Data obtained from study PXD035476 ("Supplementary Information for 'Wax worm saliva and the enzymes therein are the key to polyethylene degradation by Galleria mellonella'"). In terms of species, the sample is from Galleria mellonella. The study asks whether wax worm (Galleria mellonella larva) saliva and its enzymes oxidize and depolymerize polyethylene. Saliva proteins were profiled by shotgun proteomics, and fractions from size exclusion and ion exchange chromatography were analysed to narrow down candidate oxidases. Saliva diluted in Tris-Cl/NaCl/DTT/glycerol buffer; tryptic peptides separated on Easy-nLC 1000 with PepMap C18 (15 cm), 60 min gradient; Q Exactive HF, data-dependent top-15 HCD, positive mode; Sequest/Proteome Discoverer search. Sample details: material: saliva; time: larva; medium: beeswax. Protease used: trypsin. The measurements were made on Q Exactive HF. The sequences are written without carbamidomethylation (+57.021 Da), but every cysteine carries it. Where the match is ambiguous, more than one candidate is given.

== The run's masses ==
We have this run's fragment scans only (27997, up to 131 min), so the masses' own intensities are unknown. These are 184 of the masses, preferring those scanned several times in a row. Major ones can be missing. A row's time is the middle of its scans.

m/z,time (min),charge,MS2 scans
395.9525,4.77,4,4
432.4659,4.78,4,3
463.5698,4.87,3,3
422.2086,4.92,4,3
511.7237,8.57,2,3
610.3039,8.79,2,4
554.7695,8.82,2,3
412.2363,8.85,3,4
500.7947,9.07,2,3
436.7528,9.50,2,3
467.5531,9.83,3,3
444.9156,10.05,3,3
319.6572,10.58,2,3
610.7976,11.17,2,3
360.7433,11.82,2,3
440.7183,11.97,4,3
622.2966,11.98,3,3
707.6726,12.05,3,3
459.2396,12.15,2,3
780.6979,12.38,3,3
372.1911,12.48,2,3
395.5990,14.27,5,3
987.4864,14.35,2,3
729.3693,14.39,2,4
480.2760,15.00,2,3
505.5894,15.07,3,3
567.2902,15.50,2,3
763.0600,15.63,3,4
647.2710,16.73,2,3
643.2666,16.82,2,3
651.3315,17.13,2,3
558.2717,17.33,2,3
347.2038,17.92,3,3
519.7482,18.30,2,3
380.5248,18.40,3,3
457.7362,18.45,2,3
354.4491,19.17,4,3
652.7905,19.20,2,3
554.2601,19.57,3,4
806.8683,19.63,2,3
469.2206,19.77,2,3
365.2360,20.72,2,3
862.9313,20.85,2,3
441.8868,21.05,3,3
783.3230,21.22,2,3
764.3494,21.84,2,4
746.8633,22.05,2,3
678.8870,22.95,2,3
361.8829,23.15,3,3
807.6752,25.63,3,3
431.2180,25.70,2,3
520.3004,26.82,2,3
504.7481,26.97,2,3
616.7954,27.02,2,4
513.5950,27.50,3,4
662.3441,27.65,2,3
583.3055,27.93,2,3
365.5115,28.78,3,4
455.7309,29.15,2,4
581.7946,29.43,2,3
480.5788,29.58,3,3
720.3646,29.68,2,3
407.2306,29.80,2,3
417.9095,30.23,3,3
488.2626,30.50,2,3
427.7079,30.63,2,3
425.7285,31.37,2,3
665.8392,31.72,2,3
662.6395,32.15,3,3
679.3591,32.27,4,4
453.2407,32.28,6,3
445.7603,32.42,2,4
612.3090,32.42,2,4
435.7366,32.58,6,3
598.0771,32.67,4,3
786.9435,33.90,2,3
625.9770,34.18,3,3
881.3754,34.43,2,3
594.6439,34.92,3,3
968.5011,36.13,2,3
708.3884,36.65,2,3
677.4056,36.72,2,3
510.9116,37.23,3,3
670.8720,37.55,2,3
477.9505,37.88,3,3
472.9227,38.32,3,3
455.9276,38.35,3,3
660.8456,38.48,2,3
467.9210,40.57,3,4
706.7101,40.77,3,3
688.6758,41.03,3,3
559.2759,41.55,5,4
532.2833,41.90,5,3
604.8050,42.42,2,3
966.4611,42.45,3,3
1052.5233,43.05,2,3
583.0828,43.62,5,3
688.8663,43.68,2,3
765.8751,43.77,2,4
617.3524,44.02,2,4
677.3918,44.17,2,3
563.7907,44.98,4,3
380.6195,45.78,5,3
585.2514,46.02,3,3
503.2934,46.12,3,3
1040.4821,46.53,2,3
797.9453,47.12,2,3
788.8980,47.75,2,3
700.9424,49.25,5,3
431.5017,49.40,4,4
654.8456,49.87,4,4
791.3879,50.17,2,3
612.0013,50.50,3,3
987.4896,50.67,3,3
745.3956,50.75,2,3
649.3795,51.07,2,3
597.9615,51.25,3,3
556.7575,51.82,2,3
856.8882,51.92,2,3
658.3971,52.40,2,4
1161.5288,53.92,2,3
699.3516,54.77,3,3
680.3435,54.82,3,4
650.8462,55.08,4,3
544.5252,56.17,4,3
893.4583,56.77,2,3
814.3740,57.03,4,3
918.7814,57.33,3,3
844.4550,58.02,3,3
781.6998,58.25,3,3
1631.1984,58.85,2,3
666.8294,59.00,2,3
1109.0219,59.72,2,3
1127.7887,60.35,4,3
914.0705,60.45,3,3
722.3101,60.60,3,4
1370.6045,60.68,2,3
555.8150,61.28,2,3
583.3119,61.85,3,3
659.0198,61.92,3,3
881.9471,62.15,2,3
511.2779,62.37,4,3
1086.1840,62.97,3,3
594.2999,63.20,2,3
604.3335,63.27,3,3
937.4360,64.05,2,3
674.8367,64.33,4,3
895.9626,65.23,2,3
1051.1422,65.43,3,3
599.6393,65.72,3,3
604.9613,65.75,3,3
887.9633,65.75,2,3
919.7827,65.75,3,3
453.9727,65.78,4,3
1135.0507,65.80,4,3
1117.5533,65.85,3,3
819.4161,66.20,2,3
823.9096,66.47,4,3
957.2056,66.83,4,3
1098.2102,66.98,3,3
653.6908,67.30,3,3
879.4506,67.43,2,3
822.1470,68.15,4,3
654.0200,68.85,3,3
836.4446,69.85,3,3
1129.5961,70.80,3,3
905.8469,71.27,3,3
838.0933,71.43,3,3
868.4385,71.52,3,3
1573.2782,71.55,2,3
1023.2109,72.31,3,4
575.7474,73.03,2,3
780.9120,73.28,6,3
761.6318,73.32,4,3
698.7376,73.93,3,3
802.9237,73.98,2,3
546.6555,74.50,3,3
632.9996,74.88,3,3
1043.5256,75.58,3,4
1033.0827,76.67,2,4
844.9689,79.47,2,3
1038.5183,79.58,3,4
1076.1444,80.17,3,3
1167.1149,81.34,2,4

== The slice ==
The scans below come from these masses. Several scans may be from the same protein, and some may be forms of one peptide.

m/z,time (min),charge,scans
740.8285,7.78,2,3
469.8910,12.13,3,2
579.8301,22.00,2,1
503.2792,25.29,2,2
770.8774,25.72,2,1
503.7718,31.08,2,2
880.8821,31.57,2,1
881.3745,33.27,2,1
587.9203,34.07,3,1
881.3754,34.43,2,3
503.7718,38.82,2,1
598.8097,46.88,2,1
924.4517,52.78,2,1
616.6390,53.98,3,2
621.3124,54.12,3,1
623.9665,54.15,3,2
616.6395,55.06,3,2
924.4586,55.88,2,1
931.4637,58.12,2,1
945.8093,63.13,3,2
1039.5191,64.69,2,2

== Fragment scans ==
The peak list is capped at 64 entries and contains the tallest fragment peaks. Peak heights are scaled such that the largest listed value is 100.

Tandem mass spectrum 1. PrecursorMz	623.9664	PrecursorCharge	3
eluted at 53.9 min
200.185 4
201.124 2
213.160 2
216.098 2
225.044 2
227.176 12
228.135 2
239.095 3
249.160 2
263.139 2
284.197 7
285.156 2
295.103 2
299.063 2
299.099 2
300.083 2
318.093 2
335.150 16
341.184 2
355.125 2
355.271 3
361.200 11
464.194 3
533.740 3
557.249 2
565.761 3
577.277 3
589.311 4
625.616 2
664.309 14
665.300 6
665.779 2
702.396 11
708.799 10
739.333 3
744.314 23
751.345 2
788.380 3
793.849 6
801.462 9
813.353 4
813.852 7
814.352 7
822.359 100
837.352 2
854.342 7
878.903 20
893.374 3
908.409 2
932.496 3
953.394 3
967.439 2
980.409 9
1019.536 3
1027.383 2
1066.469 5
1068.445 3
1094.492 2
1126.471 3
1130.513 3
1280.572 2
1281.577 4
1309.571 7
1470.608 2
Assigned peaks:
ion	m/z
y2 +CR	335.150
y3 +E	464.194
y4 +I	577.277
y5 +S	664.309
y7 +ND	893.374
y11++	708.799
y12++ +A	744.314
y13++ +V	793.849
y14++ +G	822.359
y15++ +L	878.903
b2 +LL	227.176
b3 +G	284.197
y8-NH3	1027.383
y12-NH3	1470.608
y14-H2O++	813.353
y14-NH3++	813.852
internal-SI	201.124
internal-GVA	228.135
y14-NH3++ 13C	814.352
Plausible peptides:
1. LLGVASWVENDSIECR with a sodium ion in place of a proton (+21.982 Da); the site is not settled (confidence 0.90)
From: Scolexin (SCA, A0A3G1T190)

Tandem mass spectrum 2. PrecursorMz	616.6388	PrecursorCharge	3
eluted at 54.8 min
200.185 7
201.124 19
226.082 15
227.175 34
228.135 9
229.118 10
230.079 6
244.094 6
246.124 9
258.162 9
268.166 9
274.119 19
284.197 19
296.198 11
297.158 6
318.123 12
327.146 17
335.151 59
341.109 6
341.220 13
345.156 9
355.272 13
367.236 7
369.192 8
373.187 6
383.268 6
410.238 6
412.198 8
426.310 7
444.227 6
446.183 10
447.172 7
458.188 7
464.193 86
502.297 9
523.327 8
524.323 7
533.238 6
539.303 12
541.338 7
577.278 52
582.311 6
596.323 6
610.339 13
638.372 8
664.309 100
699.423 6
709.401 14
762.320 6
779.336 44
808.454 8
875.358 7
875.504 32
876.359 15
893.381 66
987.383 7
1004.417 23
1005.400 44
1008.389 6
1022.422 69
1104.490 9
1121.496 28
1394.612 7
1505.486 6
Compared with scan 1, the neutral mass is about 21.98 Da lighter. The peaks in common include scan 1's b2, b3, y2, y3, y4, y5 and y7.
Assigned peaks:
ion	m/z
y2 +CR	335.151
y3 +E	464.193
y4 +I	577.278
y5 +S	664.309
y6 +D	779.336
y7 +N	893.381
y8 +E	1022.422
y9 +V	1121.496
y11 +SW	1394.612
b2 +LL	227.175
b3 +G	284.197
b4 +V	383.268
b6 +AS	541.338
y2-NH3	318.123
y3-H2O	446.183
y3-NH3	447.172
y6-NH3	762.320
y7-NH3	876.359
y8-H2O	1004.417
y8-NH3	1005.400
b6-H2O	523.327
b7-H2O	709.401
a4	355.272
internal-SI	201.124
internal-EN-H2O	226.082
internal-GVA	228.135
internal-VE	229.118
internal-ND	230.079
internal-EN	244.094
internal-SW-CO	246.124
internal-SW	274.119
internal-ASW-H2O	327.146
internal-LGVA	341.220
internal-ASW	345.156
internal-SWV	373.187
internal-VASW	444.227
internal-VEND	458.188
Plausible peptides:
1. LLGVASWVENDSIECR (confidence 0.99)
From: Scolexin (SCA, A0A3G1T190)

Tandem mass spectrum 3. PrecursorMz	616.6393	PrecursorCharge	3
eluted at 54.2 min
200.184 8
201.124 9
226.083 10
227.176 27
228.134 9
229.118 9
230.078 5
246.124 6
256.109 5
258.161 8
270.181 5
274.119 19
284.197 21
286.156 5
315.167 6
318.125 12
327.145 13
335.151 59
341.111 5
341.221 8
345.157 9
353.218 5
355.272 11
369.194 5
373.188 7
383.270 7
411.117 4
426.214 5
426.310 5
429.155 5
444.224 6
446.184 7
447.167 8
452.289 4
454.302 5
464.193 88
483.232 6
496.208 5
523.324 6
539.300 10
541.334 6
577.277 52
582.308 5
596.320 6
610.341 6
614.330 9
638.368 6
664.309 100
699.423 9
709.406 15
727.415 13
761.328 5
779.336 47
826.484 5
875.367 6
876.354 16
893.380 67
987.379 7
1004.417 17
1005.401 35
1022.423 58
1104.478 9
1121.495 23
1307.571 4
The same precursor as scan 2. The peaks in common include that scan's y2, y3, y4, y5, y6, y7, y8 and y9.
Assigned peaks:
ion	m/z
y2 +CR	335.151
y3 +E	464.193
y4 +I	577.277
y5 +S	664.309
y6 +D	779.336
y7 +N	893.380
y8 +E	1022.423
y9 +V	1121.495
y10 +W	1307.571
b2 +LL	227.176
b3 +G	284.197
b4 +V	383.270
b5 +A	454.302
b6 +S	541.334
b7 +W	727.415
b8 +V	826.484
y2-NH3	318.125
y3-H2O	446.184
y3-NH3	447.167
y6-H2O	761.328
y7-H2O	875.367
y7-NH3	876.354
y8-H2O	1004.417
y8-NH3	1005.401
b6-H2O	523.324
b7-H2O	709.406
a4	355.272
a5	426.310
a7	699.423
internal-SI	201.124
internal-GVA	228.134
internal-VE	229.118
internal-ND	230.078
internal-SW-CO	246.124
internal-SW-H2O	256.109
internal-WV-CO	258.161
internal-LGV	270.181
internal-SW	274.119
internal-WV	286.156
internal-GVAS	315.167
internal-ASW-H2O	327.145
internal-LGVA	341.221
internal-ASW	345.157
internal-SWV	373.188
internal-VASW	444.224
Plausible peptides:
1. LLGVASWVENDSIECR (confidence 0.99)
From: Scolexin (SCA, A0A3G1T190)

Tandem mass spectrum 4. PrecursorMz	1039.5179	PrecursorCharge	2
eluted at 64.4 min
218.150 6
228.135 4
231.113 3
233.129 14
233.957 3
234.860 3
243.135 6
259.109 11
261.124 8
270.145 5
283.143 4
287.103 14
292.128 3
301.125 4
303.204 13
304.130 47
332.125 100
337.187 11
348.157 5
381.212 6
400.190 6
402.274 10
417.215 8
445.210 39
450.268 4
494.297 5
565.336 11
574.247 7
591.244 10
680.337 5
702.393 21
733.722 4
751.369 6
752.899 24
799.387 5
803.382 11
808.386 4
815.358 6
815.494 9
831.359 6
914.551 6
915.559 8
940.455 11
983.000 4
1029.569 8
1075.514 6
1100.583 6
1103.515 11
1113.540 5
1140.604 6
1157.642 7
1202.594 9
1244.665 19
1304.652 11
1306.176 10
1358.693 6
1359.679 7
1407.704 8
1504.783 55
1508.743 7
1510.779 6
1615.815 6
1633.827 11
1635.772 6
Assigned peaks: none
Plausible peptides: unidentified

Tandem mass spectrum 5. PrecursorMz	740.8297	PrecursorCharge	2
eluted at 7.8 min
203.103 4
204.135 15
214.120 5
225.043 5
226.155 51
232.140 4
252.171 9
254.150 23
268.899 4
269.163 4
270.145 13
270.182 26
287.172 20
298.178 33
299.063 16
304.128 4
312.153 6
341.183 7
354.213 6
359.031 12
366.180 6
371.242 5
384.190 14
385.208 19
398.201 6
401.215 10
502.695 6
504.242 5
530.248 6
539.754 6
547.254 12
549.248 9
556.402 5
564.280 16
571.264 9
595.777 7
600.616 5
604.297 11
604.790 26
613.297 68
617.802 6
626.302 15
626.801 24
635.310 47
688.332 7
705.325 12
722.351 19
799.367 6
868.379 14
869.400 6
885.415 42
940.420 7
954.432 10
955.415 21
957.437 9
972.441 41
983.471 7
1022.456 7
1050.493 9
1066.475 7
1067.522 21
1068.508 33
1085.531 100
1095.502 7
Assigned peaks: none
Plausible peptides: unidentified

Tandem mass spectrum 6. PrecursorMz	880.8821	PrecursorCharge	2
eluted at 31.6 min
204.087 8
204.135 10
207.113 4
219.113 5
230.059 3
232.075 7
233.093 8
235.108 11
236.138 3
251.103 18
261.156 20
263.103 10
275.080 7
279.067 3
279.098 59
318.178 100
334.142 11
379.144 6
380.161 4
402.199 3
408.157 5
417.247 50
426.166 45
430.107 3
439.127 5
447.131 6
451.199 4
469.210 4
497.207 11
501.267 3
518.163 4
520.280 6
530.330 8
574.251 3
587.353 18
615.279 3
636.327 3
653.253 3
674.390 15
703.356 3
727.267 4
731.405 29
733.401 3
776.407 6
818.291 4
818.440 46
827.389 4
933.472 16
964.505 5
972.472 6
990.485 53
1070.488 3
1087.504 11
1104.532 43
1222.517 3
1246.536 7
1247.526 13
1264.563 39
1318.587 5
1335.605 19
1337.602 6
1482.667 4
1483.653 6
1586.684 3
Assigned peaks:
ion	m/z
y2 +GK	204.135
y3 +G	261.156
y4 +G	318.178
y5 +V	417.247
y6 +L	530.330
y7 +G	587.353
y8 +S	674.390
y9 +G	731.405
y10 +S	818.440
y11 +D	933.472
y12 +G	990.485
y13 +N	1104.532
y14 +C	1264.563
y15 +A	1335.605
y16 +F	1482.667
b2 +YD	279.098
b3 +F	426.166
b4 +A	497.207
y12-H2O	972.472
y13-NH3	1087.504
y14-NH3	1247.526
b3-H2O	408.157
a2	251.103
a4	469.210
internal-FA	219.113
internal-AC	232.075
internal-DF-CO	235.108
internal-DF	263.103
internal-CN	275.080
internal-DFA	334.142
internal-FAC	379.144
internal-CNGD	447.131
Plausible peptides:
1. YDFACNGDSGSGLVGGGK (confidence 0.99)
From: Scolexin (SCA, A0A3G1T190)

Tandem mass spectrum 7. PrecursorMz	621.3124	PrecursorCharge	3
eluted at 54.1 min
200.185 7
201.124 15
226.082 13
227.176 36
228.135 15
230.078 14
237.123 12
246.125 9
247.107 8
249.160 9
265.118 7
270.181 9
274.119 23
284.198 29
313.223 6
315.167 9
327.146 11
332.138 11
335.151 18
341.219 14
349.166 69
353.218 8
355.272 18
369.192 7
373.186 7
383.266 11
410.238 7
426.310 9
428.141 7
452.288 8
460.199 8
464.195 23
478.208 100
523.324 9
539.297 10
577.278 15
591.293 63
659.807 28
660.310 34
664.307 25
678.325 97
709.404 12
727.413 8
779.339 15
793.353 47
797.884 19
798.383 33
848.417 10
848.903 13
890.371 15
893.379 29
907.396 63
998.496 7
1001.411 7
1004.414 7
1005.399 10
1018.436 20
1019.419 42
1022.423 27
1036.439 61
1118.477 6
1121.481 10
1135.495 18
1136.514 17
Compared with scan 3, this peptide measures about 14.02 Da heavier. Recurring here: scan 3's b2, b3, b4, b7 and y2. Shifted by that mass: scan 3's y3 to 478.208, y4 to 591.293, y5 to 678.325, y6 to 793.353, y7 to 907.396.
Assigned peaks:
ion	m/z
y2 +CR	335.151
y3 +E(me)	478.208
y4 +I	591.293
y5 +S	678.325
y6 +D	793.353
y7 +N	907.396
y8 +E	1036.439
b2 +LL	227.176
b3 +G	284.198
b4 +V	383.266
b7 +ASW	727.413
y3-H2O	460.199
y5-H2O	660.310
y7-NH3	890.371
y8-H2O	1018.436
y8-NH3	1019.419
y9-NH3	1118.477
b6-H2O	523.324
b7-H2O	709.404
a4	355.272
internal-SI	201.124
internal-GVA	228.135
internal-ND	230.078
internal-SW-CO	246.125
internal-LGV	270.181
internal-SW	274.119
internal-GVAS	315.167
internal-LGVA	341.219
internal-SWV	373.186
Plausible peptides:
1. LLGVASWVENDSIE(me)CR (confidence 0.60)
2. LLGVASWVENDSIECR(me) (confidence 0.30)
From: Scolexin (SCA, A0A3G1T190)

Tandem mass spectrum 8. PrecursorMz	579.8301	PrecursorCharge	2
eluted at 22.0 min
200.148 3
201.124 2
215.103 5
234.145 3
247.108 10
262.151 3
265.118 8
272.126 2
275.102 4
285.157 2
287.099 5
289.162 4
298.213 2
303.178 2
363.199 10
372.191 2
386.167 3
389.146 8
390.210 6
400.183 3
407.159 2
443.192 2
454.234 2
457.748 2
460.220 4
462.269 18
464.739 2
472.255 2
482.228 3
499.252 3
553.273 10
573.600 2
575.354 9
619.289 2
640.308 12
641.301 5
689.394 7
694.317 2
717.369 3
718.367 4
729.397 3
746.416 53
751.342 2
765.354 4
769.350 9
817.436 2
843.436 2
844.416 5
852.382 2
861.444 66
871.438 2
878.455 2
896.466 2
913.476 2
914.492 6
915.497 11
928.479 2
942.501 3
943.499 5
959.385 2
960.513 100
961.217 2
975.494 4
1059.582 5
Assigned peaks:
ion	m/z
y2 +SR	262.151
y3 +T	363.199
y4 +V	462.269
y5 +I	575.354
y6 +N	689.394
y7 +G	746.416
y8 +D	861.444
y9 +V	960.513
y10 +V	1059.582
b3 +VVV	298.213
y7-NH3	729.397
y8-H2O	843.436
y8-NH3	844.416
y9-H2O	942.501
internal-VT	201.124
internal-VD	215.103
internal-VDG	272.126
internal-GNI	285.157
internal-DGN	287.099
internal-VDGN	386.167
internal-DGNI	400.183
Plausible peptides:
1. VVVDGNIVTSR (confidence 0.99)
From: Protein dj-1beta-like isoform X1 (LOC113513136, A0ABM3MD54)
Looks chimeric with: EYNVEANM(ox)ESYTNR (3+), giving y2 289.162, y3 390.210, b3 407.159, y4 553.273, y5 640.308, y6 769.350

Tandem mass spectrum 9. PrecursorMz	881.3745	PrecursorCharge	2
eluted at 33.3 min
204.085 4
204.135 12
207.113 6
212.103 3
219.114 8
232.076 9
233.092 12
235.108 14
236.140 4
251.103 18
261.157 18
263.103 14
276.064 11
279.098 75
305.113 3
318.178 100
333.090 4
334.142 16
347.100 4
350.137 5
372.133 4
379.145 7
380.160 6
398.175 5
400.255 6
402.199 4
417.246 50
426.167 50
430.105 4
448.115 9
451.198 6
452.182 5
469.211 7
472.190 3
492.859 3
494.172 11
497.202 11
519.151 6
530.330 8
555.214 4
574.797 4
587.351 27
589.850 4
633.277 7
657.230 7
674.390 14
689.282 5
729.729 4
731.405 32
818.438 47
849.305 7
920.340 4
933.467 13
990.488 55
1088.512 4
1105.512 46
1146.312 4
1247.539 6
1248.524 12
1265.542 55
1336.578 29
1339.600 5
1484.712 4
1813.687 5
Compared with scan 6, this peptide measures about 0.98 Da heavier. Shared peaks include that scan's y5, y6, y7, y8, y9, y10, y11 and y12. Shifted by that mass: that scan's y13 to 1105.512, y14 to 1265.542, y15 to 1336.578.
Assigned peaks:
ion	m/z
y2 +GK	204.135
y3 +G	261.157
y4 +G	318.178
y5 +V	417.246
y6 +L	530.330
y7 +G	587.351
y8 +S	674.390
y9 +G	731.405
y10 +S	818.438
y11 +D	933.467
y12 +G	990.488
y13 +N(deam)	1105.512
y14 +C	1265.542
y14++	633.277
y15 +A	1336.578
b2 +YD	279.098
b3 +F	426.167
b4 +A	497.202
b5 +C	657.230
y14-H2O	1247.539
y14-NH3	1248.524
a2	251.103
a3	398.175
a4	469.211
internal-FA	219.114
internal-AC	232.076
internal-DF-CO	235.108
internal-DF	263.103
internal-CN(deam)	276.064
internal-DFA	334.142
internal-ACN(deam)	347.100
internal-FAC	379.145
internal-CN(deam)GD	448.115
internal-DFAC	494.172
Plausible peptides:
1. YDFACN(deam)GDSGSGLVGGGK (confidence 0.99)
From: Scolexin (SCA, A0A3G1T190)

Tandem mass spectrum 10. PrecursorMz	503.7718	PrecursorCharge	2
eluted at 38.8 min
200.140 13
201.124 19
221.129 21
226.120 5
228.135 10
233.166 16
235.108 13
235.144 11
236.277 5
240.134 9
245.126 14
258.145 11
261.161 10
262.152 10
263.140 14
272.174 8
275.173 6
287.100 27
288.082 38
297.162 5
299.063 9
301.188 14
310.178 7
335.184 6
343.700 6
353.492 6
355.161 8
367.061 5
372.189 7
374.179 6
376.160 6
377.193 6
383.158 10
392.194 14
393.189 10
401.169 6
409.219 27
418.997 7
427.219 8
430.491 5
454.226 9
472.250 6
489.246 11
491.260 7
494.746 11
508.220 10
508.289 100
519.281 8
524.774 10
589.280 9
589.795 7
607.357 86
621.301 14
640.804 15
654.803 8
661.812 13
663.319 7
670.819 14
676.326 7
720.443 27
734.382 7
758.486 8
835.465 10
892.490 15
Assigned peaks:
ion	m/z
y2 +SR	262.152
y3 +F	409.219
y4 +V	508.289
y5 +V	607.357
y6 +L	720.443
y7 +N(deam)	835.465
y8 +G	892.490
b3 +NGN(deam)	287.100
y2-NH3	245.126
y3-NH3	392.194
y4-NH3	491.260
b4-NH3	383.158
internal-FS	235.108
Plausible peptides:
1. NGN(deam)LVVFSR (confidence 0.90)
2. N(deam)GNLVVFSR (confidence 0.10)
From: Scolexin (SCA, A0A3G1T190)

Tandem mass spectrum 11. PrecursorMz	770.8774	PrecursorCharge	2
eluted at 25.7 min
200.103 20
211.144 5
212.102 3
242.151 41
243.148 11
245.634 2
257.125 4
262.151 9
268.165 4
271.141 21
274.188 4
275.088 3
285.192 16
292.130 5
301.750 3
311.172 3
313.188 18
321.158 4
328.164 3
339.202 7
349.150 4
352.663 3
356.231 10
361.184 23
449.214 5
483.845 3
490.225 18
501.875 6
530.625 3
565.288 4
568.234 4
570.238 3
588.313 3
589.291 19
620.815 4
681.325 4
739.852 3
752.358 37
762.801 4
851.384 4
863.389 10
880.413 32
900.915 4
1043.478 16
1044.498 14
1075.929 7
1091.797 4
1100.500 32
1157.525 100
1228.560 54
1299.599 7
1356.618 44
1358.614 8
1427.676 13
Assigned peaks:
ion	m/z
y3 +GER	361.184
y4 +E	490.225
y5 +V	589.291
y6 +Y	752.358
y7 +Q	880.413
y8 +Y	1043.478
y9 +G	1100.500
y10 +G	1157.525
y11 +A	1228.560
y12 +A	1299.599
y13 +G	1356.618
b3 +IAG	242.151
b4 +A	313.188
y7-NH3	863.389
a4	285.192
internal-AGA	200.103
internal-GAAG	257.125
internal-AGAA	271.141
internal-YQ	292.130
internal-GYQ	349.150
Plausible peptides:
1. IAGAAGGYQYVEGER (confidence 0.99)
From: Protein dj-1beta-like isoform X1 (LOC113513136, A0ABM3MD54)

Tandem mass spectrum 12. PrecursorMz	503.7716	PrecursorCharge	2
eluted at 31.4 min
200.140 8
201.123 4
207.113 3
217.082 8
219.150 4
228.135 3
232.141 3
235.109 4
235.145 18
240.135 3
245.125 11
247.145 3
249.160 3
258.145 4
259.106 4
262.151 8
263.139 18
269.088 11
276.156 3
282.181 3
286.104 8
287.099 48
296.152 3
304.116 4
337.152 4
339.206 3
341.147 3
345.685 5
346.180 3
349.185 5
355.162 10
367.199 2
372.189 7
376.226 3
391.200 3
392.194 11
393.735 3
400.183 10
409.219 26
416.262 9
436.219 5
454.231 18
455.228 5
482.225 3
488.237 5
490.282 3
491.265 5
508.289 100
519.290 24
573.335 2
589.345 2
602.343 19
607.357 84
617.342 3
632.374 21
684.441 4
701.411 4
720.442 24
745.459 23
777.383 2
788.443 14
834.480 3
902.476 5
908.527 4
Same precursor as scan 10, but 7 min earlier. A modification may sit on another residue here, which would move the fragments between the two sites. The peaks in common include scan 10's b3, y2, y3, y4, y5 and y6.
Assigned peaks:
ion	m/z
y2 +SR	262.151
y3 +F	409.219
y4 +V	508.289
y5 +V	607.357
y6 +L	720.442
y7 +N	834.480
b3 +N(deam)GN	287.099
b4 +L	400.183
y2-NH3	245.125
y3-NH3	392.194
y4-H2O	490.282
y4-NH3	491.265
y5-H2O	589.345
b3-H2O	269.088
b5-NH3	482.225
a3	259.106
a4	372.189
internal-NL-CO	200.140
internal-FS-CO	207.113
internal-VF-CO	219.150
internal-NL	228.135
internal-FS	235.109
internal-VF	247.145
Plausible peptides:
1. N(deam)GNLVVFSR (confidence 0.95)
From: Scolexin (SCA, A0A3G1T190)

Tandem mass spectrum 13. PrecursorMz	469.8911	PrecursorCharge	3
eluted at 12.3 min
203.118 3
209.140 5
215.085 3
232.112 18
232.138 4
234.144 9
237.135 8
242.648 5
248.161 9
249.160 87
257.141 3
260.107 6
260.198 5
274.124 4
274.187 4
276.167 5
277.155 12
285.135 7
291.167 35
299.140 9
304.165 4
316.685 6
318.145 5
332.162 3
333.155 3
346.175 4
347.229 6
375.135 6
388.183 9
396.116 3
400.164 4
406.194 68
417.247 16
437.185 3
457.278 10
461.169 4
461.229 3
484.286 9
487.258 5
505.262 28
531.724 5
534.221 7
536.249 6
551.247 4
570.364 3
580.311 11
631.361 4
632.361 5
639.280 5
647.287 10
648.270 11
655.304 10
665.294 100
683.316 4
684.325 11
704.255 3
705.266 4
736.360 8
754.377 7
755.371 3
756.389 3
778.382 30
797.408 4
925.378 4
Assigned peaks: none
Plausible peptides: not identified

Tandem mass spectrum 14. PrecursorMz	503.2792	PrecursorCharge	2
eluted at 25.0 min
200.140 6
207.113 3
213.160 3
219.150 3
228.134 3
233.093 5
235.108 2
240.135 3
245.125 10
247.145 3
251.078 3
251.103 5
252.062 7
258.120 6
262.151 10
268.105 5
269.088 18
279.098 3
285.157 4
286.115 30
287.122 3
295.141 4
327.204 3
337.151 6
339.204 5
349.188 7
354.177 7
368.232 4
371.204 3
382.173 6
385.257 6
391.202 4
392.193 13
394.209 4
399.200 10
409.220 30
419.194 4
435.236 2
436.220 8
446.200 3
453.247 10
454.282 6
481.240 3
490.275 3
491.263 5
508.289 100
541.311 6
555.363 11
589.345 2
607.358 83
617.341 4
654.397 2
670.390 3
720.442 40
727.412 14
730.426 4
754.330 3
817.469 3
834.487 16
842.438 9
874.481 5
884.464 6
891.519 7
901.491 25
Compared with scan 12, this peptide measures about 0.98 Da lighter. The peaks in common include scan 12's y2, y3, y4, y5, y6 and y7. Moved by the same mass: that scan's b3 to 286.115, b4 to 399.200.
Assigned peaks:
ion	m/z
y2 +SR	262.151
y3 +F	409.220
y4 +V	508.289
y5 +V	607.358
y6 +L	720.442
y7 +N	834.487
b3 +NGN	286.115
b4 +L	399.200
y2-NH3	245.125
y3-NH3	392.193
y4-H2O	490.275
y4-NH3	491.263
y5-H2O	589.345
y8-NH3	874.481
b3-H2O	268.105
b3-NH3	269.088
b4-NH3	382.173
b5-NH3	481.240
a3	258.120
a4	371.204
internal-NL-CO	200.140
internal-FS-CO	207.113
internal-LV	213.160
internal-VF-CO	219.150
internal-NL	228.134
internal-FS	235.108
internal-VF	247.145
internal-GNL	285.157
internal-NLV	327.204
Plausible peptides:
1. NGNLVVFSR (confidence 0.99)
From: Scolexin (SCA, A0A3G1T190)

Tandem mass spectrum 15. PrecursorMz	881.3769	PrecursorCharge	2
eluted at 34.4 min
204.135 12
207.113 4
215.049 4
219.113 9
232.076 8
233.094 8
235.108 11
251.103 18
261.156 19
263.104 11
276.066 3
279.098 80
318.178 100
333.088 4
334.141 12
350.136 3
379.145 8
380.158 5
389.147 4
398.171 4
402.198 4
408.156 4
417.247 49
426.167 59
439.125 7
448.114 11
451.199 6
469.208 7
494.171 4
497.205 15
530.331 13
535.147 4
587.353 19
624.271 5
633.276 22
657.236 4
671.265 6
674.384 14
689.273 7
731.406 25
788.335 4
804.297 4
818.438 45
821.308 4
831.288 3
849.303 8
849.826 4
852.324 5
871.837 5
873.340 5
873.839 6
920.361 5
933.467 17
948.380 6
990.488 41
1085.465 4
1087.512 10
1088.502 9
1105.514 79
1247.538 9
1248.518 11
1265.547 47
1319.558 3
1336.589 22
The same precursor as scan 9. The peaks in common include scan 9's y9, y10, y11, y12, y13, y14, y14++ and y15.
Assigned peaks:
ion	m/z
y2 +GK	204.135
y3 +G	261.156
y4 +G	318.178
y5 +V	417.247
y6 +L	530.331
y7 +G	587.353
y8 +S	674.384
y9 +G	731.406
y10 +S	818.438
y11 +D	933.467
y12 +G	990.488
y13 +N(deam)	1105.514
y14 +C	1265.547
y14++	633.276
y15 +A	1336.589
b2 +YD	279.098
b3 +F	426.167
b4 +A	497.205
b5 +C	657.236
y13-H2O	1087.512
y14-H2O	1247.538
y14-NH3	1248.518
y14-H2O++	624.271
y15-NH3	1319.558
b3-H2O	408.156
a2	251.103
a3	398.171
a4	469.208
internal-FA	219.113
internal-AC	232.076
internal-DF-CO	235.108
internal-DF	263.104
internal-CN(deam)	276.066
internal-CN(deam)G	333.088
internal-DFA	334.141
internal-FAC	379.145
internal-CN(deam)GD	448.114
internal-DFAC	494.171
Plausible peptides:
1. YDFACN(deam)GDSGSGLVGGGK (confidence 0.99)
From: Scolexin (SCA, A0A3G1T190)

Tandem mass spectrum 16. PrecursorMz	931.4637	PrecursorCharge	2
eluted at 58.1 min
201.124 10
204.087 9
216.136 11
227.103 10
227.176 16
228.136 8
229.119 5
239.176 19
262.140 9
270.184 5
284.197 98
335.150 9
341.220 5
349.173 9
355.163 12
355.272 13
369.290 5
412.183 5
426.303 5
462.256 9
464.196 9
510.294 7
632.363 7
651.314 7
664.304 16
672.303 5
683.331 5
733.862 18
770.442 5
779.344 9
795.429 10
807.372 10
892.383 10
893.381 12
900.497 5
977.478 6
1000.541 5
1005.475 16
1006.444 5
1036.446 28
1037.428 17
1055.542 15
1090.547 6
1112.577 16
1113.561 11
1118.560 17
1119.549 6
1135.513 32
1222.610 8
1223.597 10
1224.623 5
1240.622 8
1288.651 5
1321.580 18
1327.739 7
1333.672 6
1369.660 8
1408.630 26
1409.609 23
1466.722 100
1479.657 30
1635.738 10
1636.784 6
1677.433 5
Compared with scan 3, the neutral mass is about 14.02 Da heavier. The peaks in common include scan 3's b2, b3, y2, y3, y5, y6 and y7. Shifted by that mass: scan 3's y8 to 1036.446, y9 to 1135.513, y10 to 1321.580.
Assigned peaks:
ion	m/z
y2 +CR	335.150
y3 +E	464.196
y5 +SI	664.304
y6 +D	779.344
y7 +N	893.381
y8 +E(me)	1036.446
y9 +V	1135.513
y10 +W	1321.580
y11 +S	1408.630
y12 +A	1479.657
y14 +GV	1635.738
b2 +LL	227.176
b3 +G	284.197
internal-GVA	228.136
internal-LGV	270.184
internal-LGVA	341.220
Plausible peptides:
1. LLGVASWVE(me)NDSIECR (confidence 0.90)
From: Scolexin (SCA, A0A3G1T190)

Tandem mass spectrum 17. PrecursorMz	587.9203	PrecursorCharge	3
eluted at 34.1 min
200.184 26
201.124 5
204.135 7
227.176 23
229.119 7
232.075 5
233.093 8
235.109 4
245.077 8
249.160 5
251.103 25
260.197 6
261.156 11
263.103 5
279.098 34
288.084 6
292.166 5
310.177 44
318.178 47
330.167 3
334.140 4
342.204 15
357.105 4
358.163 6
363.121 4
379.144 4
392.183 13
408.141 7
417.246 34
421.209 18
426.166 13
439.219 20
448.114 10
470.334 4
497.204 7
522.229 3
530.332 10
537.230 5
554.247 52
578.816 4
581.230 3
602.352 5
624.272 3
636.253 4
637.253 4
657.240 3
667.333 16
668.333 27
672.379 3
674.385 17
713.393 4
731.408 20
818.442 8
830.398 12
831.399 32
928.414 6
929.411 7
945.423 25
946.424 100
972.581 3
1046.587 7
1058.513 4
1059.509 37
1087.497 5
Same neutral mass as scan 15, at another charge and at about the same time. The peaks in common include that scan's y2, y3, y4, y5, y6, y8, y9 and y10.
Assigned peaks:
ion	m/z
y2 +GK	204.135
y3 +G	261.156
y4 +G	318.178
y5 +V	417.246
y6 +L	530.332
y8 +SG	674.385
y9 +G	731.408
y10 +S	818.442
b2 +YD	279.098
b3 +F	426.166
b4 +A	497.204
b5 +C	657.240
y9-H2O	713.393
y13-H2O	1087.497
y14-H2O++	624.272
a2	251.103
internal-N(deam)GD	288.084
internal-DFA	334.140
internal-FAC	379.144
internal-CN(deam)GD	448.114
Plausible peptides:
1. YDFACN(deam)GDSGSGLVGGGK (confidence 0.95)
From: Scolexin (SCA, A0A3G1T190)

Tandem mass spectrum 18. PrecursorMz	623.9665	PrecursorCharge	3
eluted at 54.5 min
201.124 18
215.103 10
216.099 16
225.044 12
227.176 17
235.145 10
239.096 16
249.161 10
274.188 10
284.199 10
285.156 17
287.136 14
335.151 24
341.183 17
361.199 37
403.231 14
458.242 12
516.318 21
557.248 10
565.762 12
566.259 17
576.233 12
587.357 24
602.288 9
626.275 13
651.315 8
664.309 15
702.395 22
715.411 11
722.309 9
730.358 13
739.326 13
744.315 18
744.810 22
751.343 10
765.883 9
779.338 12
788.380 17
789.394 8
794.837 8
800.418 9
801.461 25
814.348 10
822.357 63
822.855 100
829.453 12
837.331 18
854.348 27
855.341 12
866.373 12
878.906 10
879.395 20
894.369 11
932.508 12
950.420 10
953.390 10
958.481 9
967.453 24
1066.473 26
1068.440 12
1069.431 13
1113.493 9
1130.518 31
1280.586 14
Assigned peaks:
ion	m/z
y2 +CR	335.151
y5 +SIE	664.309
y6 +D	779.338
y12++	744.315
y14++ +GV	822.357
y15++ +L	878.906
b2 +LL	227.176
b3 +G	284.199
y12++ 13C	744.810
y14++ 13C	822.855
Plausible peptides:
1. LLGVASWVENDSIECR + a sodium ion in place of a proton (+21.982 Da) (site open) (confidence 0.40)
From: Scolexin (SCA, A0A3G1T190), if the peptide is right

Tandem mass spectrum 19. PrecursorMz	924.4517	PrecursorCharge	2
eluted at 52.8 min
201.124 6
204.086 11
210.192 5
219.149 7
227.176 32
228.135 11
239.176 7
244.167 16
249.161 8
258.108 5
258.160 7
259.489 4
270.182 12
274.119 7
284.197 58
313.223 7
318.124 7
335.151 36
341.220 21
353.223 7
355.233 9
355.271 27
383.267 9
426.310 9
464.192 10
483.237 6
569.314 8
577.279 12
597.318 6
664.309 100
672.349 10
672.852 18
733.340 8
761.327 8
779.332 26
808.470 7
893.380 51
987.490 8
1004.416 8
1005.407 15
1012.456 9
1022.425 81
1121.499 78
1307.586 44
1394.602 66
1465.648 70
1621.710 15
Same neutral mass as scan 2, at another charge, but 2 min earlier. Recurring here: scan 2's y3, y4, y5, y6, y7, y8, y9 and y11.
Assigned peaks:
ion	m/z
y2 +CR	335.151
y3 +E	464.192
y4 +I	577.279
y5 +S	664.309
y6 +D	779.332
y7 +N	893.380
y8 +E	1022.425
y9 +V	1121.499
y10 +W	1307.586
y11 +S	1394.602
y12 +A	1465.648
b2 +LL	227.176
b3 +G	284.197
b4 +V	383.267
y2-NH3	318.124
y6-H2O	761.327
y8-H2O	1004.416
y8-NH3	1005.407
b8-H2O	808.470
a4	355.271
internal-SI	201.124
internal-GVA	228.135
internal-LGV	270.182
internal-SW	274.119
internal-LGVA	341.220
Plausible peptides:
1. LLGVASWVENDSIECR (confidence 0.99)
From: Scolexin (SCA, A0A3G1T190)

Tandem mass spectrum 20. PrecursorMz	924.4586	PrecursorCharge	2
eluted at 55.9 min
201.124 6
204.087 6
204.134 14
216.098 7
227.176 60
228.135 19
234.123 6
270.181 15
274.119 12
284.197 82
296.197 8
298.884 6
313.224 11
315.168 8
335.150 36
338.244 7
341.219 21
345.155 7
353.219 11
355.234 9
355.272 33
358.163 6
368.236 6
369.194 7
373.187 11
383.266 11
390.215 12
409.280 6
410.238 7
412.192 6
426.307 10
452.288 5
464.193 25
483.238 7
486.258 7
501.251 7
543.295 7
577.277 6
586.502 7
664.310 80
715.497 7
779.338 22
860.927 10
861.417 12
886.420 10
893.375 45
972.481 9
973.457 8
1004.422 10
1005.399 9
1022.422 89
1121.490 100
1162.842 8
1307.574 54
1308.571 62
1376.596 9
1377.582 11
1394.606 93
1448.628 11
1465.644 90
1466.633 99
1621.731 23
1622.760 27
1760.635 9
Same neutral mass as scan 3, in a different charge state, but 2 min later. The peaks in common include that scan's y3, y4, y5, y6, y7, y8, y9 and y10.
Assigned peaks:
ion	m/z
y2 +CR	335.150
y3 +E	464.193
y4 +I	577.277
y5 +S	664.310
y6 +D	779.338
y7 +N	893.375
y8 +E	1022.422
y9 +V	1121.490
y10 +W	1307.574
y11 +S	1394.606
y12 +A	1465.644
y14 +GV	1621.731
b2 +LL	227.176
b3 +G	284.197
b4 +V	383.266
y8-NH3	1005.399
y11-H2O	1376.596
y11-NH3	1377.582
a4	355.272
internal-SI	201.124
internal-GVA	228.135
internal-LGV	270.181
internal-SW	274.119
internal-GVAS	315.168
internal-LGVA	341.219
internal-ASW	345.155
internal-SWV	373.187
y10 13C	1308.571
Plausible peptides:
1. LLGVASWVENDSIECR (confidence 0.99)
From: Scolexin (SCA, A0A3G1T190)

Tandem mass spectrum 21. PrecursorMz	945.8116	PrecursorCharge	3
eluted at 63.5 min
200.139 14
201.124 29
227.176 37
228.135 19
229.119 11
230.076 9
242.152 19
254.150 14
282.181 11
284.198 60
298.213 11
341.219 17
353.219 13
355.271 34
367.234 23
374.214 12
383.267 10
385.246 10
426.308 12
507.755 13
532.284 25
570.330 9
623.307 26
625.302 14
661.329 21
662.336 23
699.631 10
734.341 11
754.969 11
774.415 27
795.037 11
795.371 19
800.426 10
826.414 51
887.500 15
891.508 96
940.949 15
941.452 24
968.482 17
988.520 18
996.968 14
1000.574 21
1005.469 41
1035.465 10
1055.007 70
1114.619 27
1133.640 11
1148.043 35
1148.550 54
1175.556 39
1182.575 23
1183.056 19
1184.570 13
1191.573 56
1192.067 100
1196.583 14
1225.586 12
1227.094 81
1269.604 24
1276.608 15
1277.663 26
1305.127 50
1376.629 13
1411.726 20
Compared with scan 20, the neutral mass is about 987.51 Da heavier. The peaks in common include scan 20's b2, b3 and b4.
Assigned peaks:
ion	m/z
y8	891.508
y14++	826.414
y16++ +ND	940.949
y17++ +E	1005.469
y18++ +V	1055.007
y19++ +W	1148.043
y20++ +S	1191.573
y21++ +A	1227.094
y22++ +V	1276.608
y23++ +G	1305.127
b2 +LL	227.176
b3 +G	284.198
b4 +V	383.267
y9-H2O	988.520
y17-NH3++	996.968
y20-H2O++	1182.575
y20-NH3++	1183.056
a4	355.271
internal-NL-CO	200.139
internal-SI	201.124
internal-NL	228.135
internal-VE	229.119
internal-ND	230.076
internal-LGVA	341.219
y16++ 13C	941.452
y19++ 13C	1148.550
y20++ 13C	1192.067
Plausible peptides:
1. LLGVASWVENDSIECRN(deam)GNLVVFSR (confidence 0.85)
From: Scolexin (SCA, A0A3G1T190)

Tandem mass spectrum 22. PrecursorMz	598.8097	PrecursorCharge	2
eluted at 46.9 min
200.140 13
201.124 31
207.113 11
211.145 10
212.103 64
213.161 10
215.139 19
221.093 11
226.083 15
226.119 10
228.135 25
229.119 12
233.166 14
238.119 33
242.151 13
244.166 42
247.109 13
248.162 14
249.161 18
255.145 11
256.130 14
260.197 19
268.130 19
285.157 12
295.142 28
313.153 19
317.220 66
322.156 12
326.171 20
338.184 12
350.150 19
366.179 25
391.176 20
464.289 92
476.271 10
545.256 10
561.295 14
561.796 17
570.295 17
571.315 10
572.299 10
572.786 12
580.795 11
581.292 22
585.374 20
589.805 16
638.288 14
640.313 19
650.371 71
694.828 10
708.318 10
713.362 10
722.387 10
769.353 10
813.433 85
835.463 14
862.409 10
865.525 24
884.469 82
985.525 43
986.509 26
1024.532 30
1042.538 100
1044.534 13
Assigned peaks:
ion	m/z
y2 +LK	260.197
y3 +G	317.220
y4 +F	464.289
y5 +W	650.371
y6 +Y	813.433
y7 +A	884.469
y8 +T	985.525
y9 +G	1042.538
y10++ +P	570.295
b3 +GPG	212.103
b4 +T	313.153
y9-H2O	1024.532
y10-H2O++	561.295
b4-H2O	295.142
b5-H2O	366.179
a4	285.157
precursor-H2O++	589.805
internal-PGT-H2O	238.119
internal-PGT	256.130
internal-YW-CO	322.156
internal-YW	350.150
internal-WFG	391.176
y10-H2O++ 13C	561.796
Plausible peptides:
1. GPGTAYWFGLK (confidence 0.99)
From: Protein dj-1beta-like isoform X1 (LOC113513136, A0ABM3MD54)

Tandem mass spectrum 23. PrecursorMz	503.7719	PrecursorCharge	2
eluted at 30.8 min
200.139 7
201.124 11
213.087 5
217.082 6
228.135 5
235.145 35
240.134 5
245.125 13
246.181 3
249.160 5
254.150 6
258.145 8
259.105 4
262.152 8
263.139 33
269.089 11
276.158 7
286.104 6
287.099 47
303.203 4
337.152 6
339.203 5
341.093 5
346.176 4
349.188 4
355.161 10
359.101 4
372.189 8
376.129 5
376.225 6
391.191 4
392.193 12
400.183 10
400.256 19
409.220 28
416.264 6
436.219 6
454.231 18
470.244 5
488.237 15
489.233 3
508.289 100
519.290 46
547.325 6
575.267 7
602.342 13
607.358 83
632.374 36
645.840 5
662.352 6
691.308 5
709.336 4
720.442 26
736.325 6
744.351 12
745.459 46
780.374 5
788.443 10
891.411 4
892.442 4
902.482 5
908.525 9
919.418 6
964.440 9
The same precursor as scan 10, but 8 min earlier. A modification may sit on another residue here, which would move the fragments between the two sites. The peaks in common include that scan's b3, y2, y3, y4, y5 and y6.
Assigned peaks:
ion	m/z
y2 +SR	262.152
y3 +F	409.220
y4 +V	508.289
y5 +V	607.358
y6 +L	720.442
b3 +N(deam)GN	287.099
b4 +L	400.183
y2-NH3	245.125
y3-NH3	392.193
b3-H2O	269.089
a3	259.105
a4	372.189
Plausible peptides:
1. N(deam)GNLVVFSR (confidence 0.85)
2. NGN(deam)LVVFSR (confidence 0.10)
From: Scolexin (SCA, A0A3G1T190)

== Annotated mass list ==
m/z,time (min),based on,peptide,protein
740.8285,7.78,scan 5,unassigned,-
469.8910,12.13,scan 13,unassigned,-
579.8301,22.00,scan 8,VVVDGNIVTSR,Protein dj-1beta-like isoform X1 (A0ABM3MD54)
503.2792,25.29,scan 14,NGNLVVFSR,SCA
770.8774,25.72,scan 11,IAGAAGGYQYVEGER,Protein dj-1beta-like isoform X1 (A0ABM3MD54)
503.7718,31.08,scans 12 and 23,N(deam)GNLVVFSR,SCA
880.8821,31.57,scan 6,YDFACNGDSGSGLVGGGK,SCA
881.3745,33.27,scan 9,YDFACN(deam)GDSGSGLVGGGK,SCA
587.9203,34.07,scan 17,YDFACN(deam)GDSGSGLVGGGK,SCA
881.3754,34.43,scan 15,YDFACN(deam)GDSGSGLVGGGK,SCA
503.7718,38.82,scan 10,NGN(deam)LVVFSR (site uncertain),SCA
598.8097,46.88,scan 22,GPGTAYWFGLK,Protein dj-1beta-like isoform X1 (A0ABM3MD54)
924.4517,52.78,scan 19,LLGVASWVENDSIECR,SCA
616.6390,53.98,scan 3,LLGVASWVENDSIECR,SCA
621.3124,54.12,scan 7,LLGVASWVENDSIE(me)CR (site uncertain),SCA
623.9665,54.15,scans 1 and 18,LLGVASWVENDSIECR with a sodium ion in place of a proton (+21.982 Da); the site is not settled,SCA
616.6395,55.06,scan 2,LLGVASWVENDSIECR,SCA
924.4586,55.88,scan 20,LLGVASWVENDSIECR,SCA
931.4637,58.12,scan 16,LLGVASWVE(me)NDSIECR,SCA
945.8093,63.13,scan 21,LLGVASWVENDSIECRN(deam)GNLVVFSR,SCA
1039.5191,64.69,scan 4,unassigned,-

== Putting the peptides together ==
- Scans 1, 2, 3, 6, 7, 9, 10, 12, 14, 15, 16, 17, 19, 20, 21 and 23: 4 peptides of Scolexin (SCA, A0A3G1T190). These scans cover residues 232-274 of its 288 residues. Scan 18 may belong here too.
- Scans 8, 11 and 22: 3 peptides of Protein dj-1beta-like isoform X1 (LOC113513136, A0ABM3MD54). These scans cover residues 173-209 of its 232 residues.